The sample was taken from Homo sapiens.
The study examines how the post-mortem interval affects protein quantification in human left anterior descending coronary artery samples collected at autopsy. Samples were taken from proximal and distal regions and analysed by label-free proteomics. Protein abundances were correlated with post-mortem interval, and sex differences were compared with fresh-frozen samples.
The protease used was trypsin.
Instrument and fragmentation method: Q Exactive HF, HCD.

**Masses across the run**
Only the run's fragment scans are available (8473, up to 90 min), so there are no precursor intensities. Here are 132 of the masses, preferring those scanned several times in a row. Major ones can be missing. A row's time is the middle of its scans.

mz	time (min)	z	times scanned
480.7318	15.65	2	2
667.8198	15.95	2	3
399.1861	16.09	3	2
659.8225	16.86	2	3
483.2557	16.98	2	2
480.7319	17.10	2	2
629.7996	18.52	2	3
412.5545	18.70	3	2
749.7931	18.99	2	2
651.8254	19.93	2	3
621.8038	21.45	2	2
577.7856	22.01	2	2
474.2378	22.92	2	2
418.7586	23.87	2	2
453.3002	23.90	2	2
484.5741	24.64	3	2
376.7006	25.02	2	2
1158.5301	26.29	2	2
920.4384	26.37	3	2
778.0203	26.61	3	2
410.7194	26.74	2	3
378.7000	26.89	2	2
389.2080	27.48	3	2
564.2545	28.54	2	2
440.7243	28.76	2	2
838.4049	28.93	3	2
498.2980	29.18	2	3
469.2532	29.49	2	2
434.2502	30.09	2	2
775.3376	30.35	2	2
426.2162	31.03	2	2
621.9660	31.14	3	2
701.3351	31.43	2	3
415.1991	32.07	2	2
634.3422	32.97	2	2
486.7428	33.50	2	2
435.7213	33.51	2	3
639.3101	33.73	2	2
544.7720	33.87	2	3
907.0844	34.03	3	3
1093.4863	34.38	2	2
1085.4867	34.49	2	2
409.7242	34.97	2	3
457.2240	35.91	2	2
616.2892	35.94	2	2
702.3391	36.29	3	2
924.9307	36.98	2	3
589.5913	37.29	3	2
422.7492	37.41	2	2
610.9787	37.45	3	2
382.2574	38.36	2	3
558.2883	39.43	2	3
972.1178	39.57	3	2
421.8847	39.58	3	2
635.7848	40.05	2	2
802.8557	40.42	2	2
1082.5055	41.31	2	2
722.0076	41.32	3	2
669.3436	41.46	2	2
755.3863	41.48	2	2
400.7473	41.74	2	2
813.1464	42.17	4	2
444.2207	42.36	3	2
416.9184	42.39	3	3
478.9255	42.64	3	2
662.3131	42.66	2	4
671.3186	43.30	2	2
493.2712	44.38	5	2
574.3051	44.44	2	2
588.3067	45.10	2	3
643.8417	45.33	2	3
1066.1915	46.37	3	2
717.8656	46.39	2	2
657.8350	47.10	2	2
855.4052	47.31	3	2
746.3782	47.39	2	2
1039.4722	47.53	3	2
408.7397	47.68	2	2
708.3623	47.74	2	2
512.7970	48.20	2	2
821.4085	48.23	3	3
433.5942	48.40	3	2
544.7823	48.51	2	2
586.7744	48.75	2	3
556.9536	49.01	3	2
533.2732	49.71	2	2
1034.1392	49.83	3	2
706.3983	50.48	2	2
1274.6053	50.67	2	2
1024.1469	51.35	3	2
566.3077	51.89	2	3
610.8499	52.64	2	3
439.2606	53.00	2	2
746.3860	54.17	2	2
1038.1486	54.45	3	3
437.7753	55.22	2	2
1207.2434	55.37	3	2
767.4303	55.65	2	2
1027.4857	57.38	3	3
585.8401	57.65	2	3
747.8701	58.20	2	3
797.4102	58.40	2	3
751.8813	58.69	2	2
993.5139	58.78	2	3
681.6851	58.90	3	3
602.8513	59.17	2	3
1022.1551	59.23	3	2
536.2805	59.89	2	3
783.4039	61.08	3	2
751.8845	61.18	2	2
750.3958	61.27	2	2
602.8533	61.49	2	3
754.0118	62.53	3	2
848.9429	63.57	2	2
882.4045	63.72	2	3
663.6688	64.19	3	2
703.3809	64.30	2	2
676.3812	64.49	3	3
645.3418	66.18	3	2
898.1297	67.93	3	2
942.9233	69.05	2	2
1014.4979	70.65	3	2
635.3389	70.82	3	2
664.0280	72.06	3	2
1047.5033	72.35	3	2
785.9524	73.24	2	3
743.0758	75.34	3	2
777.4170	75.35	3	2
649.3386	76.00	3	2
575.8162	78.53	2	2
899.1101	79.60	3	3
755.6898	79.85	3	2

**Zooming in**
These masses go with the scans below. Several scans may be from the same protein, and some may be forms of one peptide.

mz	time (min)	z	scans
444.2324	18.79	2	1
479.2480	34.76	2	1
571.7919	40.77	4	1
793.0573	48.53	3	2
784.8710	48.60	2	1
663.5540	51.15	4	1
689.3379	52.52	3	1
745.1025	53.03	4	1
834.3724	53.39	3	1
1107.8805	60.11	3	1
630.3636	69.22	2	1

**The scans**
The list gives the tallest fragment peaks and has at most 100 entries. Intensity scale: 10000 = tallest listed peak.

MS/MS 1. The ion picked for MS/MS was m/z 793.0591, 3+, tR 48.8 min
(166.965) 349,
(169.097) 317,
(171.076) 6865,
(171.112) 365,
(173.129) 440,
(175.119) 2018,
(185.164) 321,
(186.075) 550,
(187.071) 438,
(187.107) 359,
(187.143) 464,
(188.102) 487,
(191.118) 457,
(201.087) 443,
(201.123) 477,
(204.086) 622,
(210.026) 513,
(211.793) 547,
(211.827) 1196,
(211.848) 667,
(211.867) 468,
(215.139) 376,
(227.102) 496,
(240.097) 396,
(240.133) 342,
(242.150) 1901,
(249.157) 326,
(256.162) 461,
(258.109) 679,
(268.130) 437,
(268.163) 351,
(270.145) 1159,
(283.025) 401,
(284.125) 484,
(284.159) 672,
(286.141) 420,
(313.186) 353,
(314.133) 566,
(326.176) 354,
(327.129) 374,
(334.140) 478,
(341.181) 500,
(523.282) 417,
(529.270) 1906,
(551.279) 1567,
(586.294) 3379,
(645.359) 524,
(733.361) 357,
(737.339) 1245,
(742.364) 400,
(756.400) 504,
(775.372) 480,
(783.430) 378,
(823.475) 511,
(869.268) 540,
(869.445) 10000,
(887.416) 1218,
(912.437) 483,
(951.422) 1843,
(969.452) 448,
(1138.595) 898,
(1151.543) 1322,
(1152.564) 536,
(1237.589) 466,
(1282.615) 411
Assignments: none made
Best match: not identified

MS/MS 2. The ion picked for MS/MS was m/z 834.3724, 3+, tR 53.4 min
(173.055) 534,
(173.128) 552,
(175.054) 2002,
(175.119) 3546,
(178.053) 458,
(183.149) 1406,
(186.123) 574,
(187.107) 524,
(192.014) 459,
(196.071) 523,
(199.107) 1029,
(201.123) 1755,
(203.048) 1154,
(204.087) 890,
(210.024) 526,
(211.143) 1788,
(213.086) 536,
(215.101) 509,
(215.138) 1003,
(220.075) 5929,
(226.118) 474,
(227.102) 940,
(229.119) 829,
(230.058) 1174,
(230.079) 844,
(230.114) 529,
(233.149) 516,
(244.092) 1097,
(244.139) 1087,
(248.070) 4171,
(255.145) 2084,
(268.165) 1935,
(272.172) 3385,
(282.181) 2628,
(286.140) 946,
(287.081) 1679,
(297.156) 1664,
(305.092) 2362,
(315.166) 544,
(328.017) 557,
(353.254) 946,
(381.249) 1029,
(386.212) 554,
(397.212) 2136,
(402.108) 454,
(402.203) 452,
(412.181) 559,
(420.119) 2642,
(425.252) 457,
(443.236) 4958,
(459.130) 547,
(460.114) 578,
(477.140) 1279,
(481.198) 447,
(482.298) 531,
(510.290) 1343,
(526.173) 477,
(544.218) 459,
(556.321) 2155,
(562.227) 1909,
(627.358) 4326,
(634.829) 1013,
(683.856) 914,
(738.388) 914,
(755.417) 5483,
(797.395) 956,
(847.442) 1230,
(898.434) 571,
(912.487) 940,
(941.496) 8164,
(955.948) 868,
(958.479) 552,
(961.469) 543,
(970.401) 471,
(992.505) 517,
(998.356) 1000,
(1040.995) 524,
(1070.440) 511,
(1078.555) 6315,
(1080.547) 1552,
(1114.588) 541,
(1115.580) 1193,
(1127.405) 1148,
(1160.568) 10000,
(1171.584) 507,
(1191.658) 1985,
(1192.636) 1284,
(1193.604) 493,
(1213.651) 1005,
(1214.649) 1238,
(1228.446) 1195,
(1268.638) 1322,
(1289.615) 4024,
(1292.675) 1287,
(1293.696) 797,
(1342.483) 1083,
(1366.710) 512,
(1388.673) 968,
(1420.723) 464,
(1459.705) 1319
Assignments: 175.12 -> y1 +R; 272.17 -> y2 +P; 386.21 -> y3 +N; 443.24 -> y4 +G; 556.32 -> y5 +I; 627.36 -> y6 +A; 755.42 -> y7 +Q; 941.50 -> y8 +W; 1078.56 -> y9 +H; 1292.68 -> y11 +TL; 248.07 -> b2 +C(+57.02)S; 305.09 -> b3 +G; 420.12 -> b4 +D; 477.14 -> b5 +G; 255.15 -> y2-NH3; 738.39 -> y7-NH3; 230.06 -> b2-H2O; 287.08 -> b3-H2O; 402.11 -> b4-H2O; 459.13 -> b5-H2O; 220.08 -> a2; 173.06 -> GD internal; 201.12 -> LD-CO internal; 215.14 -> TL internal; 229.12 -> LD internal; 230.08 -> GDG internal; 230.11 -> QT internal; 244.09 -> N(+0.98)Q internal; 286.14 -> DGL internal
Best match: C(+57.02)SGDGLDSDGN(+0.98)QTLHWQAIGNPR as its M+2 isotope (confidence 70%); alternatively C(+57.02)SGDGLDSDGNQ(+0.98)TLHWQAIGNPR as its M+2 isotope (confidence 10%); alternatively C(+57.02)SGDGLDSDGNQTLHWQAIGNPR as its M+3 isotope (confidence 5%)
A deamidated peptide is hard to tell from a heavier isotope of the unmodified one.

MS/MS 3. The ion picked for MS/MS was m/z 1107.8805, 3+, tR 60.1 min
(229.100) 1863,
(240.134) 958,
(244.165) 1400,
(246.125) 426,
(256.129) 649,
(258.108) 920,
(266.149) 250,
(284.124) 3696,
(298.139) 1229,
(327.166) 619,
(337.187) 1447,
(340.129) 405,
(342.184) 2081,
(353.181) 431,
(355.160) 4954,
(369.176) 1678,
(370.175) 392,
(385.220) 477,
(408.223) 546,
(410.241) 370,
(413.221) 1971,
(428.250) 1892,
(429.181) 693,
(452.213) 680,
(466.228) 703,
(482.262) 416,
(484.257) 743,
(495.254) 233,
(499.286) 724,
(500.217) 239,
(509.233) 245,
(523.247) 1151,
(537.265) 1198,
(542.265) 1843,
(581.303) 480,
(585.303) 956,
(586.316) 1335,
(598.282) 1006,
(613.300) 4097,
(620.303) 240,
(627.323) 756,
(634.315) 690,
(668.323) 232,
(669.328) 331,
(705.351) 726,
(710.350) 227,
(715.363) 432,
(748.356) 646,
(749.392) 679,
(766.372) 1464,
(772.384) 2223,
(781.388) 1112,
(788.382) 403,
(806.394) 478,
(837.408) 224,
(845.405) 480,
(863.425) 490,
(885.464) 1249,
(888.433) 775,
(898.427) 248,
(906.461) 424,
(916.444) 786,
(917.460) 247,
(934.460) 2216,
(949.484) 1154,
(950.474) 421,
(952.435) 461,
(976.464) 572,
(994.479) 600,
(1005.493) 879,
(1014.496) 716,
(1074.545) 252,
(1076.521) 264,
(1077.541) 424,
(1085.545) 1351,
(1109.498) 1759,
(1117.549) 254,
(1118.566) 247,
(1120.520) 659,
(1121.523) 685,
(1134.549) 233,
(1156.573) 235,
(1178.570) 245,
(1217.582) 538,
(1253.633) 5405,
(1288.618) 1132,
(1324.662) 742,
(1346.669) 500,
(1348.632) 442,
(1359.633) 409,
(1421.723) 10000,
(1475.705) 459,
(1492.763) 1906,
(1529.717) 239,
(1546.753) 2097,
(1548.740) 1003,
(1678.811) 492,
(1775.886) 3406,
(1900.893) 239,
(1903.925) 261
Assignments: 244.17 -> y2 +PK; 428.25 -> y4 +PS; 499.29 -> y5 +A; 586.32 -> y6 +S; 715.36 -> y7 +E; 772.38 -> y8 +G; 885.46 -> y9 +L; 1014.50 -> y10 +E; 1085.55 -> y11 +A; 1156.57 -> y12 +A; 1253.63 -> y13 +P; 627.32 -> y13²⁺; 1324.66 -> y14 +A; 1421.72 -> y15 +P; 1492.76 -> y16 +A; 1678.81 -> y18 +GE; 1775.89 -> y19 +P; 888.43 -> y19²⁺; 1903.93 -> y21 +GA; 298.14 -> b3 +AEP; 429.18 -> b4 +M; 542.27 -> b5 +L; 613.30 -> b6 +A; 710.35 -> b7 +P; 781.39 -> b8 +A; 949.48 -> b10 +PA; 1117.55 -> b12 +PA; 1475.71 -> b16; 1546.75 -> b17 +A; 1900.89 -> b21; 410.24 -> y4-H2O; 482.26 -> y5-NH3; 994.48 -> y22-NH3²⁺; 1178.57 -> y26-NH3²⁺; 1346.67 -> y30-NH3²⁺; 585.30 -> a6; 229.10 -> PM internal; 240.13 -> APA internal; 256.13 -> SAP internal; 258.11 -> GEA internal; 266.15 -> PAP internal; 284.12 -> PGE internal; 327.17 -> TGAP internal; 337.19 -> APAP internal; 342.18 -> PML internal; 353.18 -> APSP internal; 355.16 -> APGE internal; 369.18 -> APAE internal; 408.22 -> PAPAA internal; 413.22 -> PMLA internal; 452.21 -> PGEAP internal; 466.23 -> PAPAE internal; 523.25 -> PGEAPA internal; 537.27 -> PAPAEA internal
Best match: AEPMLAPAPAPAEATGAPGEAPAPAAELGESAPSPK (confidence 99%)

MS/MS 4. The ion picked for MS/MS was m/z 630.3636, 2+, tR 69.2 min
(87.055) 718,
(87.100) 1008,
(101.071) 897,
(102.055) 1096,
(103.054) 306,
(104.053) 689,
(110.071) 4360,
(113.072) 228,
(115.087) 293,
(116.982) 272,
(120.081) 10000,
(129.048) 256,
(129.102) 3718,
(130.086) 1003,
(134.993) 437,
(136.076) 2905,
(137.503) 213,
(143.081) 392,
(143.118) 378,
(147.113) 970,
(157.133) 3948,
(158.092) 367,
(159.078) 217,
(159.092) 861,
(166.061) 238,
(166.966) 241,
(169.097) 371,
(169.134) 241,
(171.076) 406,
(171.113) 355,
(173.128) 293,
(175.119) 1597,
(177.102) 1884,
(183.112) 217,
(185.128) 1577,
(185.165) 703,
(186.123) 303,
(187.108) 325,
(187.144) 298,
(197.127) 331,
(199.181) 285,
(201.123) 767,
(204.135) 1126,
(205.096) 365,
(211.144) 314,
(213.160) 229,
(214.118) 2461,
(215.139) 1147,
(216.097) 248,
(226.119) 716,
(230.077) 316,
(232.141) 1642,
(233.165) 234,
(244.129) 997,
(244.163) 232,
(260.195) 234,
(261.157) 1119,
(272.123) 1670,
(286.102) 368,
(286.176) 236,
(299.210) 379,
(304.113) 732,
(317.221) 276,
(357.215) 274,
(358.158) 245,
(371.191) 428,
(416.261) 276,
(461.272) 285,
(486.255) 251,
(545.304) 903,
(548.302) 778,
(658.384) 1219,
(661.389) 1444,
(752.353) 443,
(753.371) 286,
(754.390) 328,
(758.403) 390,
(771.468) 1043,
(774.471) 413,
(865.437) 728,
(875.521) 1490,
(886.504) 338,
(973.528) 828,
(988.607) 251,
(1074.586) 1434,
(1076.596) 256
Assignments: 147.11 -> y1 +K; 261.16 -> y2 +N; 461.27 -> y4 +SI; 548.30 -> y5 +S; 661.39 -> y6 +L; 774.47 -> y7 +L; 875.52 -> y8 +T; 988.61 -> y9 +L; 272.12 -> b3 +GDV; 486.26 -> b5 +LT; 129.10 -> y1-H2O; 130.09 -> y1-NH3; 357.22 -> y3-NH3; 244.13 -> a3; 87.06 -> N immonium
Best match: GDVLTLLSSINK (confidence 90%)

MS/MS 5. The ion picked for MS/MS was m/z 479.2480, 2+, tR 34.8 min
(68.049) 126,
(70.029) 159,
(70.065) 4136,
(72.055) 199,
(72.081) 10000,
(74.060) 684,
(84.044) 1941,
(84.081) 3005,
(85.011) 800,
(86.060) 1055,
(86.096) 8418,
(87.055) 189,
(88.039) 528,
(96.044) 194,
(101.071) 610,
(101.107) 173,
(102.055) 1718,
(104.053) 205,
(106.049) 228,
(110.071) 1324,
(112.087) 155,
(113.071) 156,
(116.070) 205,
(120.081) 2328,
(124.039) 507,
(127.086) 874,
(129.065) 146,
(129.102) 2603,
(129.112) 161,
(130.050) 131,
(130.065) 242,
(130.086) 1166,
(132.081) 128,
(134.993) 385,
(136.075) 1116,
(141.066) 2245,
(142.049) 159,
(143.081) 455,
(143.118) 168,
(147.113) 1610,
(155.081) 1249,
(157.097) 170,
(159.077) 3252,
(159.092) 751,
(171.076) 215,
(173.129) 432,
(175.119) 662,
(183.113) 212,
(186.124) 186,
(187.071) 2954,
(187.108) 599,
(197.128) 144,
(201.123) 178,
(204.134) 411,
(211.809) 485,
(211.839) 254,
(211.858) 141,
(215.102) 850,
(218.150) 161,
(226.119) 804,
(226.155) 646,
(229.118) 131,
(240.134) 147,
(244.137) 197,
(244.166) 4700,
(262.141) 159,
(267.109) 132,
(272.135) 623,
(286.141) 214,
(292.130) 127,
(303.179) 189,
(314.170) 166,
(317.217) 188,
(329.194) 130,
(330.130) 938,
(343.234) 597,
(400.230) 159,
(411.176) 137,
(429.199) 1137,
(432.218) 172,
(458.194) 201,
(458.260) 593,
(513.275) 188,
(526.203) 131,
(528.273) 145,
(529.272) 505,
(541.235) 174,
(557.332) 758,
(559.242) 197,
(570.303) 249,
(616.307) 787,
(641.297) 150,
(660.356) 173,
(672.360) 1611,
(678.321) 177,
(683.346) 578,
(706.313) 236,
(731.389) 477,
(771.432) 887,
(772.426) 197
Assignments: 147.11 -> y1 +K; 244.17 -> y2 +P; 343.23 -> y3 +V; 458.26 -> y4 +D; 557.33 -> y5 +V; 672.36 -> y6 +D; 771.43 -> y7 +V; 187.07 -> b2 +GE; 286.14 -> b3 +V; 129.10 -> y1-H2O; 130.09 -> y1-NH3; 226.16 -> y2-H2O; 159.08 -> a2; 314.17 -> VDV internal; 330.13 -> DVD internal; 429.20 -> VDVD internal; 70.07 -> P immonium; 72.08 -> V immonium; 84.04 -> E-H2O immonium; 84.08 -> K-NH3 immonium; 88.04 -> D immonium; 101.11 -> K immonium; 102.06 -> E immonium
Best match: GEVDVDVPK (confidence 99%)

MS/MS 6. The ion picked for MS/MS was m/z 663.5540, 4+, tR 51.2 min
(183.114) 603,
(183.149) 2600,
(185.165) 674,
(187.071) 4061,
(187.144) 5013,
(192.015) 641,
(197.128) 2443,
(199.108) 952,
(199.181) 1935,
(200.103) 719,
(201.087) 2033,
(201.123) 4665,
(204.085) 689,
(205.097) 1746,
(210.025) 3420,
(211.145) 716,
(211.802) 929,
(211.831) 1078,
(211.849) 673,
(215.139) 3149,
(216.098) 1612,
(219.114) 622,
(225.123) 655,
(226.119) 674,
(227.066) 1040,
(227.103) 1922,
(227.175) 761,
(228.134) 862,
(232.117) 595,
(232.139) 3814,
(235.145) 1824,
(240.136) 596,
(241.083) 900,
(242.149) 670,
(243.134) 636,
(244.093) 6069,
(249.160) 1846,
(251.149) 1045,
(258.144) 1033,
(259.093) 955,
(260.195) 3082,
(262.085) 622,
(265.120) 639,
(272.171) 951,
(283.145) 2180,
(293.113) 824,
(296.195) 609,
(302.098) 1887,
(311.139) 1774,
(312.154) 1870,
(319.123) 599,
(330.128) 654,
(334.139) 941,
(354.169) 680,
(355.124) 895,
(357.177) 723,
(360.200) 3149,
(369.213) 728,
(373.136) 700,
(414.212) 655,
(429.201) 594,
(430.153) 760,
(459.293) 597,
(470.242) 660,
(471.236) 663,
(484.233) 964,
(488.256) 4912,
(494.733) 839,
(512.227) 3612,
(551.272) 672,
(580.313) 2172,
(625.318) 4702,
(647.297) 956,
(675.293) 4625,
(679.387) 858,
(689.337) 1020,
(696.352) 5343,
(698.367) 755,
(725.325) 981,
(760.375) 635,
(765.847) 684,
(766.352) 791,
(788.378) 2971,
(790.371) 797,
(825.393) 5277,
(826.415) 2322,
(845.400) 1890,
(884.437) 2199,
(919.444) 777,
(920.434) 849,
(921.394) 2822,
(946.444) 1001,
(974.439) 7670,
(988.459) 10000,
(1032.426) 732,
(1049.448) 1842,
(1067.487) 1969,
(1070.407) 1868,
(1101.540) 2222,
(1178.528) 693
Assignments: 232.14 -> y2 +GR; 360.20 -> y3 +Q; 488.26 -> y4 +Q; 625.32 -> y5 +H; 696.35 -> y6 +A; 825.39 -> y7 +E; 988.46 -> y8 +Y; 494.73 -> y8²⁺; 1101.54 -> y9 +I; 551.27 -> y9²⁺; 765.85 -> y13²⁺; 262.09 -> b2 +TC(+57.02); 512.23 -> b4 +LH; 675.29 -> b5 +Y; 788.38 -> b6 +L; 845.40 -> b7 +G; 974.44 -> b8 +E; 1178.53 -> b10 +FG; 470.24 -> y4-H2O; 471.24 -> y4-NH3; 484.23 -> a4; 647.30 -> a5; 760.38 -> a6; 946.44 -> a8; 302.10 -> GED internal; 334.14 -> GEF internal; 355.12 -> EDQ-H2O internal; 357.18 -> DQI internal; 373.14 -> EDQ internal; 414.21 -> LHY internal; 430.15 -> GEDQ internal; 766.35 -> y13²⁺ M+1
Best match: TC(+57.02)LHYLGEFGEDQIYEAHQQGR (confidence 99%)

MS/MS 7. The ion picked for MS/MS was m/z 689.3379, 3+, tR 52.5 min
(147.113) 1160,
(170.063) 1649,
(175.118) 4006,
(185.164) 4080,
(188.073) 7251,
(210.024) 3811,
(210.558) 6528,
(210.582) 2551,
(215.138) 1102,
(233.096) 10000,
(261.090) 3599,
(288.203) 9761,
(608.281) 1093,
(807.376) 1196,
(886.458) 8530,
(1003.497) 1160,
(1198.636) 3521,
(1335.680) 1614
Assignments: 175.12 -> y1 +R; 288.20 -> y2 +L; 886.46 -> y8; 1198.64 -> y11 +AQL; 1335.68 -> y12 +H; 261.09 -> b2 +ME; 233.10 -> a2
Best match: MEGGGAEVHAQLPSLEGDLR (confidence 90%)

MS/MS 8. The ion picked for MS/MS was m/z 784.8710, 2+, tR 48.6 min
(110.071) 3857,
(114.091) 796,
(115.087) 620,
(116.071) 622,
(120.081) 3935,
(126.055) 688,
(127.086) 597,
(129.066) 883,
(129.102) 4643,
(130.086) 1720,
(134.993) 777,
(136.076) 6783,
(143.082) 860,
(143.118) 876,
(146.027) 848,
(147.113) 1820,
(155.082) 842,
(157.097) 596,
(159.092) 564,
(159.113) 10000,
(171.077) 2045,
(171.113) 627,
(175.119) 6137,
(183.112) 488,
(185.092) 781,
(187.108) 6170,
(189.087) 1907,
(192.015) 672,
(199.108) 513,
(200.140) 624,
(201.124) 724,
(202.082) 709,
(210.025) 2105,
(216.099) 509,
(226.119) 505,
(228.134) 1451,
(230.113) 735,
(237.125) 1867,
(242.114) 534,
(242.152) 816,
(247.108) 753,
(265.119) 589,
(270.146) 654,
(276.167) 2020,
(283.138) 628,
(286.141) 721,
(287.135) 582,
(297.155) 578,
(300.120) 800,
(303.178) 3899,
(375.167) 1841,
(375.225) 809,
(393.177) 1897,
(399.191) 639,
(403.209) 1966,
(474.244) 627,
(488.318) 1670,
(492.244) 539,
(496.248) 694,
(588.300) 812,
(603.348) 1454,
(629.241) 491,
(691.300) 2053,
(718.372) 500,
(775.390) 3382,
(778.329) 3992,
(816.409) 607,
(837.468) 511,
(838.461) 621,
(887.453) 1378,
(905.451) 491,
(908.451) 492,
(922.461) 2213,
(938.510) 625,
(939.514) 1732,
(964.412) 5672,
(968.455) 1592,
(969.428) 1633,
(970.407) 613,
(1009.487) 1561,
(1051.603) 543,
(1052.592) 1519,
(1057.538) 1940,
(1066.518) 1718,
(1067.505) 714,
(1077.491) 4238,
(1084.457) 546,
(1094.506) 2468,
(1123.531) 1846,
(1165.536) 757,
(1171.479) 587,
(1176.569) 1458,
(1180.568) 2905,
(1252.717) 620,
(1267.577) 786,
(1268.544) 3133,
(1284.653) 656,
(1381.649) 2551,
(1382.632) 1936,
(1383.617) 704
Assignments: 175.12 -> y1 +R; 303.18 -> y2 +Q; 691.30 -> y6; 778.33 -> y7 +S; 964.41 -> y8 +W; 1077.49 -> y9 +L; 1176.57 -> y10 +V; 265.12 -> b2 +YT; 393.18 -> b3 +Q; 492.24 -> b4 +V; 247.11 -> b2-H2O; 375.17 -> b3-H2O; 588.30 -> b5-NH3; 237.13 -> a2; 136.08 -> Y immonium; 159.09 -> W immonium
Best match: YTQVLWSGSEDQR (confidence 99%)

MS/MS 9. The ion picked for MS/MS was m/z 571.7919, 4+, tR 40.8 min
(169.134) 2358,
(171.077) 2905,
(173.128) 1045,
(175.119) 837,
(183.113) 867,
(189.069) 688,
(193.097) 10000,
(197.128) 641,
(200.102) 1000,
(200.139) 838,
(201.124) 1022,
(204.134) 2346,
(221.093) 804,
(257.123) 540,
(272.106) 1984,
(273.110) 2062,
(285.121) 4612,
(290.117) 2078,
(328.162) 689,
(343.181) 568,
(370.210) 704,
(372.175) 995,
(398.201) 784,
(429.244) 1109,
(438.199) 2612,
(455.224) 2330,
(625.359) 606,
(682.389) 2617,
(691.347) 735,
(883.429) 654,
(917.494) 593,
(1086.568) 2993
Assignments: 175.12 -> y1 +R; 200.14 -> b2 +AK; 183.11 -> b2-NH3
Best match: AKLDAFFALEGFPTEPNSSSR (confidence 40%); alternatively QQQTVFIHPNSSLFEQQPR (confidence 20%); alternatively something else (confidence 40%)
Another sequence also explains some of the peaks.

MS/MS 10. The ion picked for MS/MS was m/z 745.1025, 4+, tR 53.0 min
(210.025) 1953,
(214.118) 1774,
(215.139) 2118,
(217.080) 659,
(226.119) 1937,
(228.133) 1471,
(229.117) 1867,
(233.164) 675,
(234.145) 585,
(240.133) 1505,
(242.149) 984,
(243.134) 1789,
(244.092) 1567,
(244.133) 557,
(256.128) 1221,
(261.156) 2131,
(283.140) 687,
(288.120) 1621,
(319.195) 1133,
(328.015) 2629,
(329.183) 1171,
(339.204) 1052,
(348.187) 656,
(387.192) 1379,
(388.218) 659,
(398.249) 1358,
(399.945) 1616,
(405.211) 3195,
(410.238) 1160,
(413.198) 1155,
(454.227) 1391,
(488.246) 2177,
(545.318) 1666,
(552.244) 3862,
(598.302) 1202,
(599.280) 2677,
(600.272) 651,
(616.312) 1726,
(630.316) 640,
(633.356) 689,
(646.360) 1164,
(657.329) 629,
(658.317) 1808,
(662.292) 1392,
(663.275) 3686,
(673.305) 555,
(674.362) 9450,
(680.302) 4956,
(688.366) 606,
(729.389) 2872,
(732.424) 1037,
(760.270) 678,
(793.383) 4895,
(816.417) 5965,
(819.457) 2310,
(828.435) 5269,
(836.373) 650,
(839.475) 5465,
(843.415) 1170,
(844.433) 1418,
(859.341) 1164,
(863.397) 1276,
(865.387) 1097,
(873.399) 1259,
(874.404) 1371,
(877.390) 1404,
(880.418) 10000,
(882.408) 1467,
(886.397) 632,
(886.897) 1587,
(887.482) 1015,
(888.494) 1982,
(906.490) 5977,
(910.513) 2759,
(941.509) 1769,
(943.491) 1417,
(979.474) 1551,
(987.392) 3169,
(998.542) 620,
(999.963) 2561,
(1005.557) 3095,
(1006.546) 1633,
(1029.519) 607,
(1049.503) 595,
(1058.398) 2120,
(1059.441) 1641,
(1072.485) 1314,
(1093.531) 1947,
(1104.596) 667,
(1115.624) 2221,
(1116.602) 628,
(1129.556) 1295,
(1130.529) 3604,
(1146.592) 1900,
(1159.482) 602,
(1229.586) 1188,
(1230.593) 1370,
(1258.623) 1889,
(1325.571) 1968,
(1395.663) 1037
Assignments: 261.16 -> y2 +NK; 348.19 -> y3 +S; 405.21 -> y4 +G; 552.24 -> y5 +M(+15.99); 680.30 -> y6 +Q; 793.38 -> y7 +L; 880.42 -> y8 +S; 979.47 -> y9 +V; 1093.53 -> y10 +N; 398.25 -> b3 +RQI; 545.32 -> b4 +F; 674.36 -> b5 +E; 828.44 -> b7 +PG; 941.51 -> b8 +L; 998.54 -> b9 +G; 1258.62 -> b11 +ME; 1395.66 -> b12 +H; 886.40 -> b15²⁺ +C(+57.02)DT; 999.96 -> b17²⁺ +LN; 1049.50 -> b18²⁺ +V; 244.13 -> y2-NH3; 387.19 -> y4-H2O; 488.25 -> y5-CH4SO; 662.29 -> y6-H2O; 663.28 -> y6-NH3; 729.39 -> y7-CH4SO; 816.42 -> y8-CH4SO; 863.40 -> y8-NH3; 657.33 -> b5-NH3; 877.39 -> b15-H2O²⁺; 228.13 -> GLG internal; 329.18 -> TLN internal
Best match: RQIFEPGLGMEHC(+57.02)DTLNVSLQM(+15.99)GSNK (confidence 99%)

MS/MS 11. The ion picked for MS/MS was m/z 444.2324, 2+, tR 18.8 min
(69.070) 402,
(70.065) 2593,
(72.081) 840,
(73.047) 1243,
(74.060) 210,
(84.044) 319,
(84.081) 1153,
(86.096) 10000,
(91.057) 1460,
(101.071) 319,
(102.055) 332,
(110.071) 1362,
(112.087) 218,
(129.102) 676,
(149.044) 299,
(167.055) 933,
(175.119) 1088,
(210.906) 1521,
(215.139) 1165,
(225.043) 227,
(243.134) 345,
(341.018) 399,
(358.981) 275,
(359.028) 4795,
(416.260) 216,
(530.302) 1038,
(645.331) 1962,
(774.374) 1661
Assignments: 175.12 -> y1 +R; 416.26 -> y3 +QI; 530.30 -> y4 +N; 645.33 -> y5 +D; 774.37 -> y6 +E; 243.13 -> b2 +IE; 215.14 -> a2; 84.04 -> E-H2O immonium; 86.10 -> L/I immonium; 101.07 -> Q immonium; 102.06 -> E immonium; 112.09 -> R-NH3 immonium
Best match: IEDNQIR (confidence 99%)

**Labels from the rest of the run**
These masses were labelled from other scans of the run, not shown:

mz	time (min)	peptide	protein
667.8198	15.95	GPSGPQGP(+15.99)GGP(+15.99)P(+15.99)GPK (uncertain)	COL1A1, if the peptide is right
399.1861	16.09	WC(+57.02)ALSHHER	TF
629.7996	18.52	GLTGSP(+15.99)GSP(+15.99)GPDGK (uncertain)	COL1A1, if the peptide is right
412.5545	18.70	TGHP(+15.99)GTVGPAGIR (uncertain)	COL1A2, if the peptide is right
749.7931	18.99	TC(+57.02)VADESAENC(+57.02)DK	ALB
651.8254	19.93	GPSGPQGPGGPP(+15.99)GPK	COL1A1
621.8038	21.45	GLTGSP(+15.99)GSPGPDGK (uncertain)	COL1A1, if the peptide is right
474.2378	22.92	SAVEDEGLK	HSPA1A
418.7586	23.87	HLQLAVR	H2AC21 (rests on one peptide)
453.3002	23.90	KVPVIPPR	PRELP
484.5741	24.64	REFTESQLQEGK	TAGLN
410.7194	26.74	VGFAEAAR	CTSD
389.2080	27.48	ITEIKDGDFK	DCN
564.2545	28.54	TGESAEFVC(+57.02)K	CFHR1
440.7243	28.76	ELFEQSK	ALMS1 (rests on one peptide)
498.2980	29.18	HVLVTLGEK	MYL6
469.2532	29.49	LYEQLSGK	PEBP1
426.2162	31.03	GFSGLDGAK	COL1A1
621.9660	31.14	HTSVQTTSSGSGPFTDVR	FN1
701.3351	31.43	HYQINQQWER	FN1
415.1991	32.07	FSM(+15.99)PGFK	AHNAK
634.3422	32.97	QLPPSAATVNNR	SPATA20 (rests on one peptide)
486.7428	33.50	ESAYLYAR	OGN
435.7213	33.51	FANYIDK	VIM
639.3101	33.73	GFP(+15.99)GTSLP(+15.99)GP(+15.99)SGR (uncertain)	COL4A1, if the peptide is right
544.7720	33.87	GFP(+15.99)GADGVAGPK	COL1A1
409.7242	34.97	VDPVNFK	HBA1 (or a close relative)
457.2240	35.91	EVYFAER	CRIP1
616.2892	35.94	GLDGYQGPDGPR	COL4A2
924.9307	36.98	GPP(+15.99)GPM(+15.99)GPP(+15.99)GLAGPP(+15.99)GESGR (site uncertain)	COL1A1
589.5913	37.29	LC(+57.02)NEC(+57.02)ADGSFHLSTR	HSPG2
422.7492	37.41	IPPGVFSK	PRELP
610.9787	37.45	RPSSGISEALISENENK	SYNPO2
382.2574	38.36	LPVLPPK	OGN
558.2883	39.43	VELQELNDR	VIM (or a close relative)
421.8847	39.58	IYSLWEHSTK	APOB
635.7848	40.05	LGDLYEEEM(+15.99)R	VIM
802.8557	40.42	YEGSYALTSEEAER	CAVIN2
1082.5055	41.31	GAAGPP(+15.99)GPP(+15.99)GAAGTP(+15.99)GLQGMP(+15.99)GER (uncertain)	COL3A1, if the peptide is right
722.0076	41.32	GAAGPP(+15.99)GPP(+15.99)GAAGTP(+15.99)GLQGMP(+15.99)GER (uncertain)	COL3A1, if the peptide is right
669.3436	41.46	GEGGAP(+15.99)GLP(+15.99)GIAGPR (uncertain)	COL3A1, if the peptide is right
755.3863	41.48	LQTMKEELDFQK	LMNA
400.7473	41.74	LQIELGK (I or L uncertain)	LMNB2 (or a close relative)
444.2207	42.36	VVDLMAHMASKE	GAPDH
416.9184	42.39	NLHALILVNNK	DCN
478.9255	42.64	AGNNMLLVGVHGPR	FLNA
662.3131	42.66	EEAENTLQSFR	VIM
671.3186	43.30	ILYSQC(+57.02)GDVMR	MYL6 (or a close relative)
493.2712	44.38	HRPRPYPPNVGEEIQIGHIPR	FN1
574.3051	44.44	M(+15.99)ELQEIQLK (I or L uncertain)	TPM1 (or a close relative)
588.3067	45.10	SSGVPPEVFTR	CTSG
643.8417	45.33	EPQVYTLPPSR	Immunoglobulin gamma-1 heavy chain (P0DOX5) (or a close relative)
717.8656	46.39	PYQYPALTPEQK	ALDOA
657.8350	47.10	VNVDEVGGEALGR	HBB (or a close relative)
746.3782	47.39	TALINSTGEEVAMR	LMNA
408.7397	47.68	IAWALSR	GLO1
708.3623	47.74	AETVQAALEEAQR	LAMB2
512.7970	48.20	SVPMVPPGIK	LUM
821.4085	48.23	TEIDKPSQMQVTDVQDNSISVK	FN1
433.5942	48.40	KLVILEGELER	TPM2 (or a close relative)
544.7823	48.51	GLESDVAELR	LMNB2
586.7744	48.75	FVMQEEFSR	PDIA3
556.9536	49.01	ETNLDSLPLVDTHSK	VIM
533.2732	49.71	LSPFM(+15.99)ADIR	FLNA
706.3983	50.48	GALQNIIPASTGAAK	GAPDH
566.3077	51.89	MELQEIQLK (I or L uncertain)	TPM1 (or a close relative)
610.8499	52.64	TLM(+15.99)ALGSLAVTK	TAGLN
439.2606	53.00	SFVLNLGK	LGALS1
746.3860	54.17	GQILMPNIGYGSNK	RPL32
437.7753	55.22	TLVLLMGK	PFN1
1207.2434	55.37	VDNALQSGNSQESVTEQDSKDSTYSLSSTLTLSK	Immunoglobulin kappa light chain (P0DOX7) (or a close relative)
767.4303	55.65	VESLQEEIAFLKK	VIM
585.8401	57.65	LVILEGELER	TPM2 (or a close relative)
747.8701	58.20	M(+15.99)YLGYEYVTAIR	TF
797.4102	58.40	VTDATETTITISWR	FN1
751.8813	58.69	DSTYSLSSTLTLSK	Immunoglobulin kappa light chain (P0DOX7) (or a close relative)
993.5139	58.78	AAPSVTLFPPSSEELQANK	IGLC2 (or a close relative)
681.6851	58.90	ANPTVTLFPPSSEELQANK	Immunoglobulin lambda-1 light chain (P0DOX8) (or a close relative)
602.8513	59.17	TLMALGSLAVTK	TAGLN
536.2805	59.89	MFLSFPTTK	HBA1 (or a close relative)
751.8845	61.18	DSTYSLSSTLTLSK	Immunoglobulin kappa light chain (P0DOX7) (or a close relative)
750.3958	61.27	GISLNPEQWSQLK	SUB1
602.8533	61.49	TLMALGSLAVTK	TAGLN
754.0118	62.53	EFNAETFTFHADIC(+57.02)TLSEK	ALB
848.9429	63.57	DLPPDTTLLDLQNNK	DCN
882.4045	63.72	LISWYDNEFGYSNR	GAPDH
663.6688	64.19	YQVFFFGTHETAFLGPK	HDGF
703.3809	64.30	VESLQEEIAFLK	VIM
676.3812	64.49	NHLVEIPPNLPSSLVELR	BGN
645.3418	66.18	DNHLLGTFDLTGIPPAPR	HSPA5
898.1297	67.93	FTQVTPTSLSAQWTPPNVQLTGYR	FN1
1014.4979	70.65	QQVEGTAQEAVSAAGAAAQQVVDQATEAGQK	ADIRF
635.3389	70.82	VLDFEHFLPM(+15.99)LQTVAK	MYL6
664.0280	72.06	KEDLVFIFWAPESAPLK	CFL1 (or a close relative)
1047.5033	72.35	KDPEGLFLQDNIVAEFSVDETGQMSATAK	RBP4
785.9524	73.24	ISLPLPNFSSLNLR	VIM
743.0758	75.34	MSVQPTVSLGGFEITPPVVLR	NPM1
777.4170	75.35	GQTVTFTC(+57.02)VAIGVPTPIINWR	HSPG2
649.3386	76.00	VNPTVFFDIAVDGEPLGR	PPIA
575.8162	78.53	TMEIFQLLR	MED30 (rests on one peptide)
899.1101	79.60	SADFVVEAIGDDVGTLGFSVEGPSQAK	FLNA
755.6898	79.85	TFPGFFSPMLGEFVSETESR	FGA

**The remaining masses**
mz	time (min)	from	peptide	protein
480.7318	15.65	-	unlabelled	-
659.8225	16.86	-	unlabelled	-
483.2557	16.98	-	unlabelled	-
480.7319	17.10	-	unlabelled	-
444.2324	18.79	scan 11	IEDNQIR	AEBP1
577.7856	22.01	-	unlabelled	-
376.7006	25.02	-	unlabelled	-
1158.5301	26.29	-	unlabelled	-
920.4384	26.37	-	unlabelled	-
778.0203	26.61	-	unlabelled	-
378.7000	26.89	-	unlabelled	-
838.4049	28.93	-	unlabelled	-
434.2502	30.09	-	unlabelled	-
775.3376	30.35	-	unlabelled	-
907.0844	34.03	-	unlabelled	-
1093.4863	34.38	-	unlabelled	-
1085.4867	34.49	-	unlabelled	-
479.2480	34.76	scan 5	GEVDVDVPK	AHNAK
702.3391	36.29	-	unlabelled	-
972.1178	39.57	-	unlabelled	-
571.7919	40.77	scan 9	AKLDAFFALEGFPTEPNSSSR (only a guess)	-
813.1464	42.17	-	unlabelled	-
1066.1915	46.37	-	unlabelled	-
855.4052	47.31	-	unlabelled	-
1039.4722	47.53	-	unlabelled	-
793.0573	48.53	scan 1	unlabelled	-
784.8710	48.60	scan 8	YTQVLWSGSEDQR	ITGA3
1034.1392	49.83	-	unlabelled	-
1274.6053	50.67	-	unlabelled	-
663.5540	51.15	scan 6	TC(+57.02)LHYLGEFGEDQIYEAHQQGR	MZB1
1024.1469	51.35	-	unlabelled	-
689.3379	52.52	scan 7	MEGGGAEVHAQLPSLEGDLR	AHNAK
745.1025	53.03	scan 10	RQIFEPGLGMEHC(+57.02)DTLNVSLQM(+15.99)GSNK	CNN1
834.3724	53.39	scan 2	C(+57.02)SGDGLDSDGN(+0.98)QTLHWQAIGNPR as its M+2 isotope (uncertain)	SBSPON
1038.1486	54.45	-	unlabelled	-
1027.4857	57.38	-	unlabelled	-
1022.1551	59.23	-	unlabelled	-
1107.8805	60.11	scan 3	AEPMLAPAPAPAEATGAPGEAPAPAAELGESAPSPK	MYBPC3
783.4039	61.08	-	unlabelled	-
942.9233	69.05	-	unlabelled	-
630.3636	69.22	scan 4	GDVLTLLSSINK	SPTA1

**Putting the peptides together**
- Scans 5 and 7: 2 peptides of Neuroblast differentiation-associated protein AHNAK (AHNAK, Q09666). These scans cover residues 2402-2410 and 5248-5267 of its 5890 residues.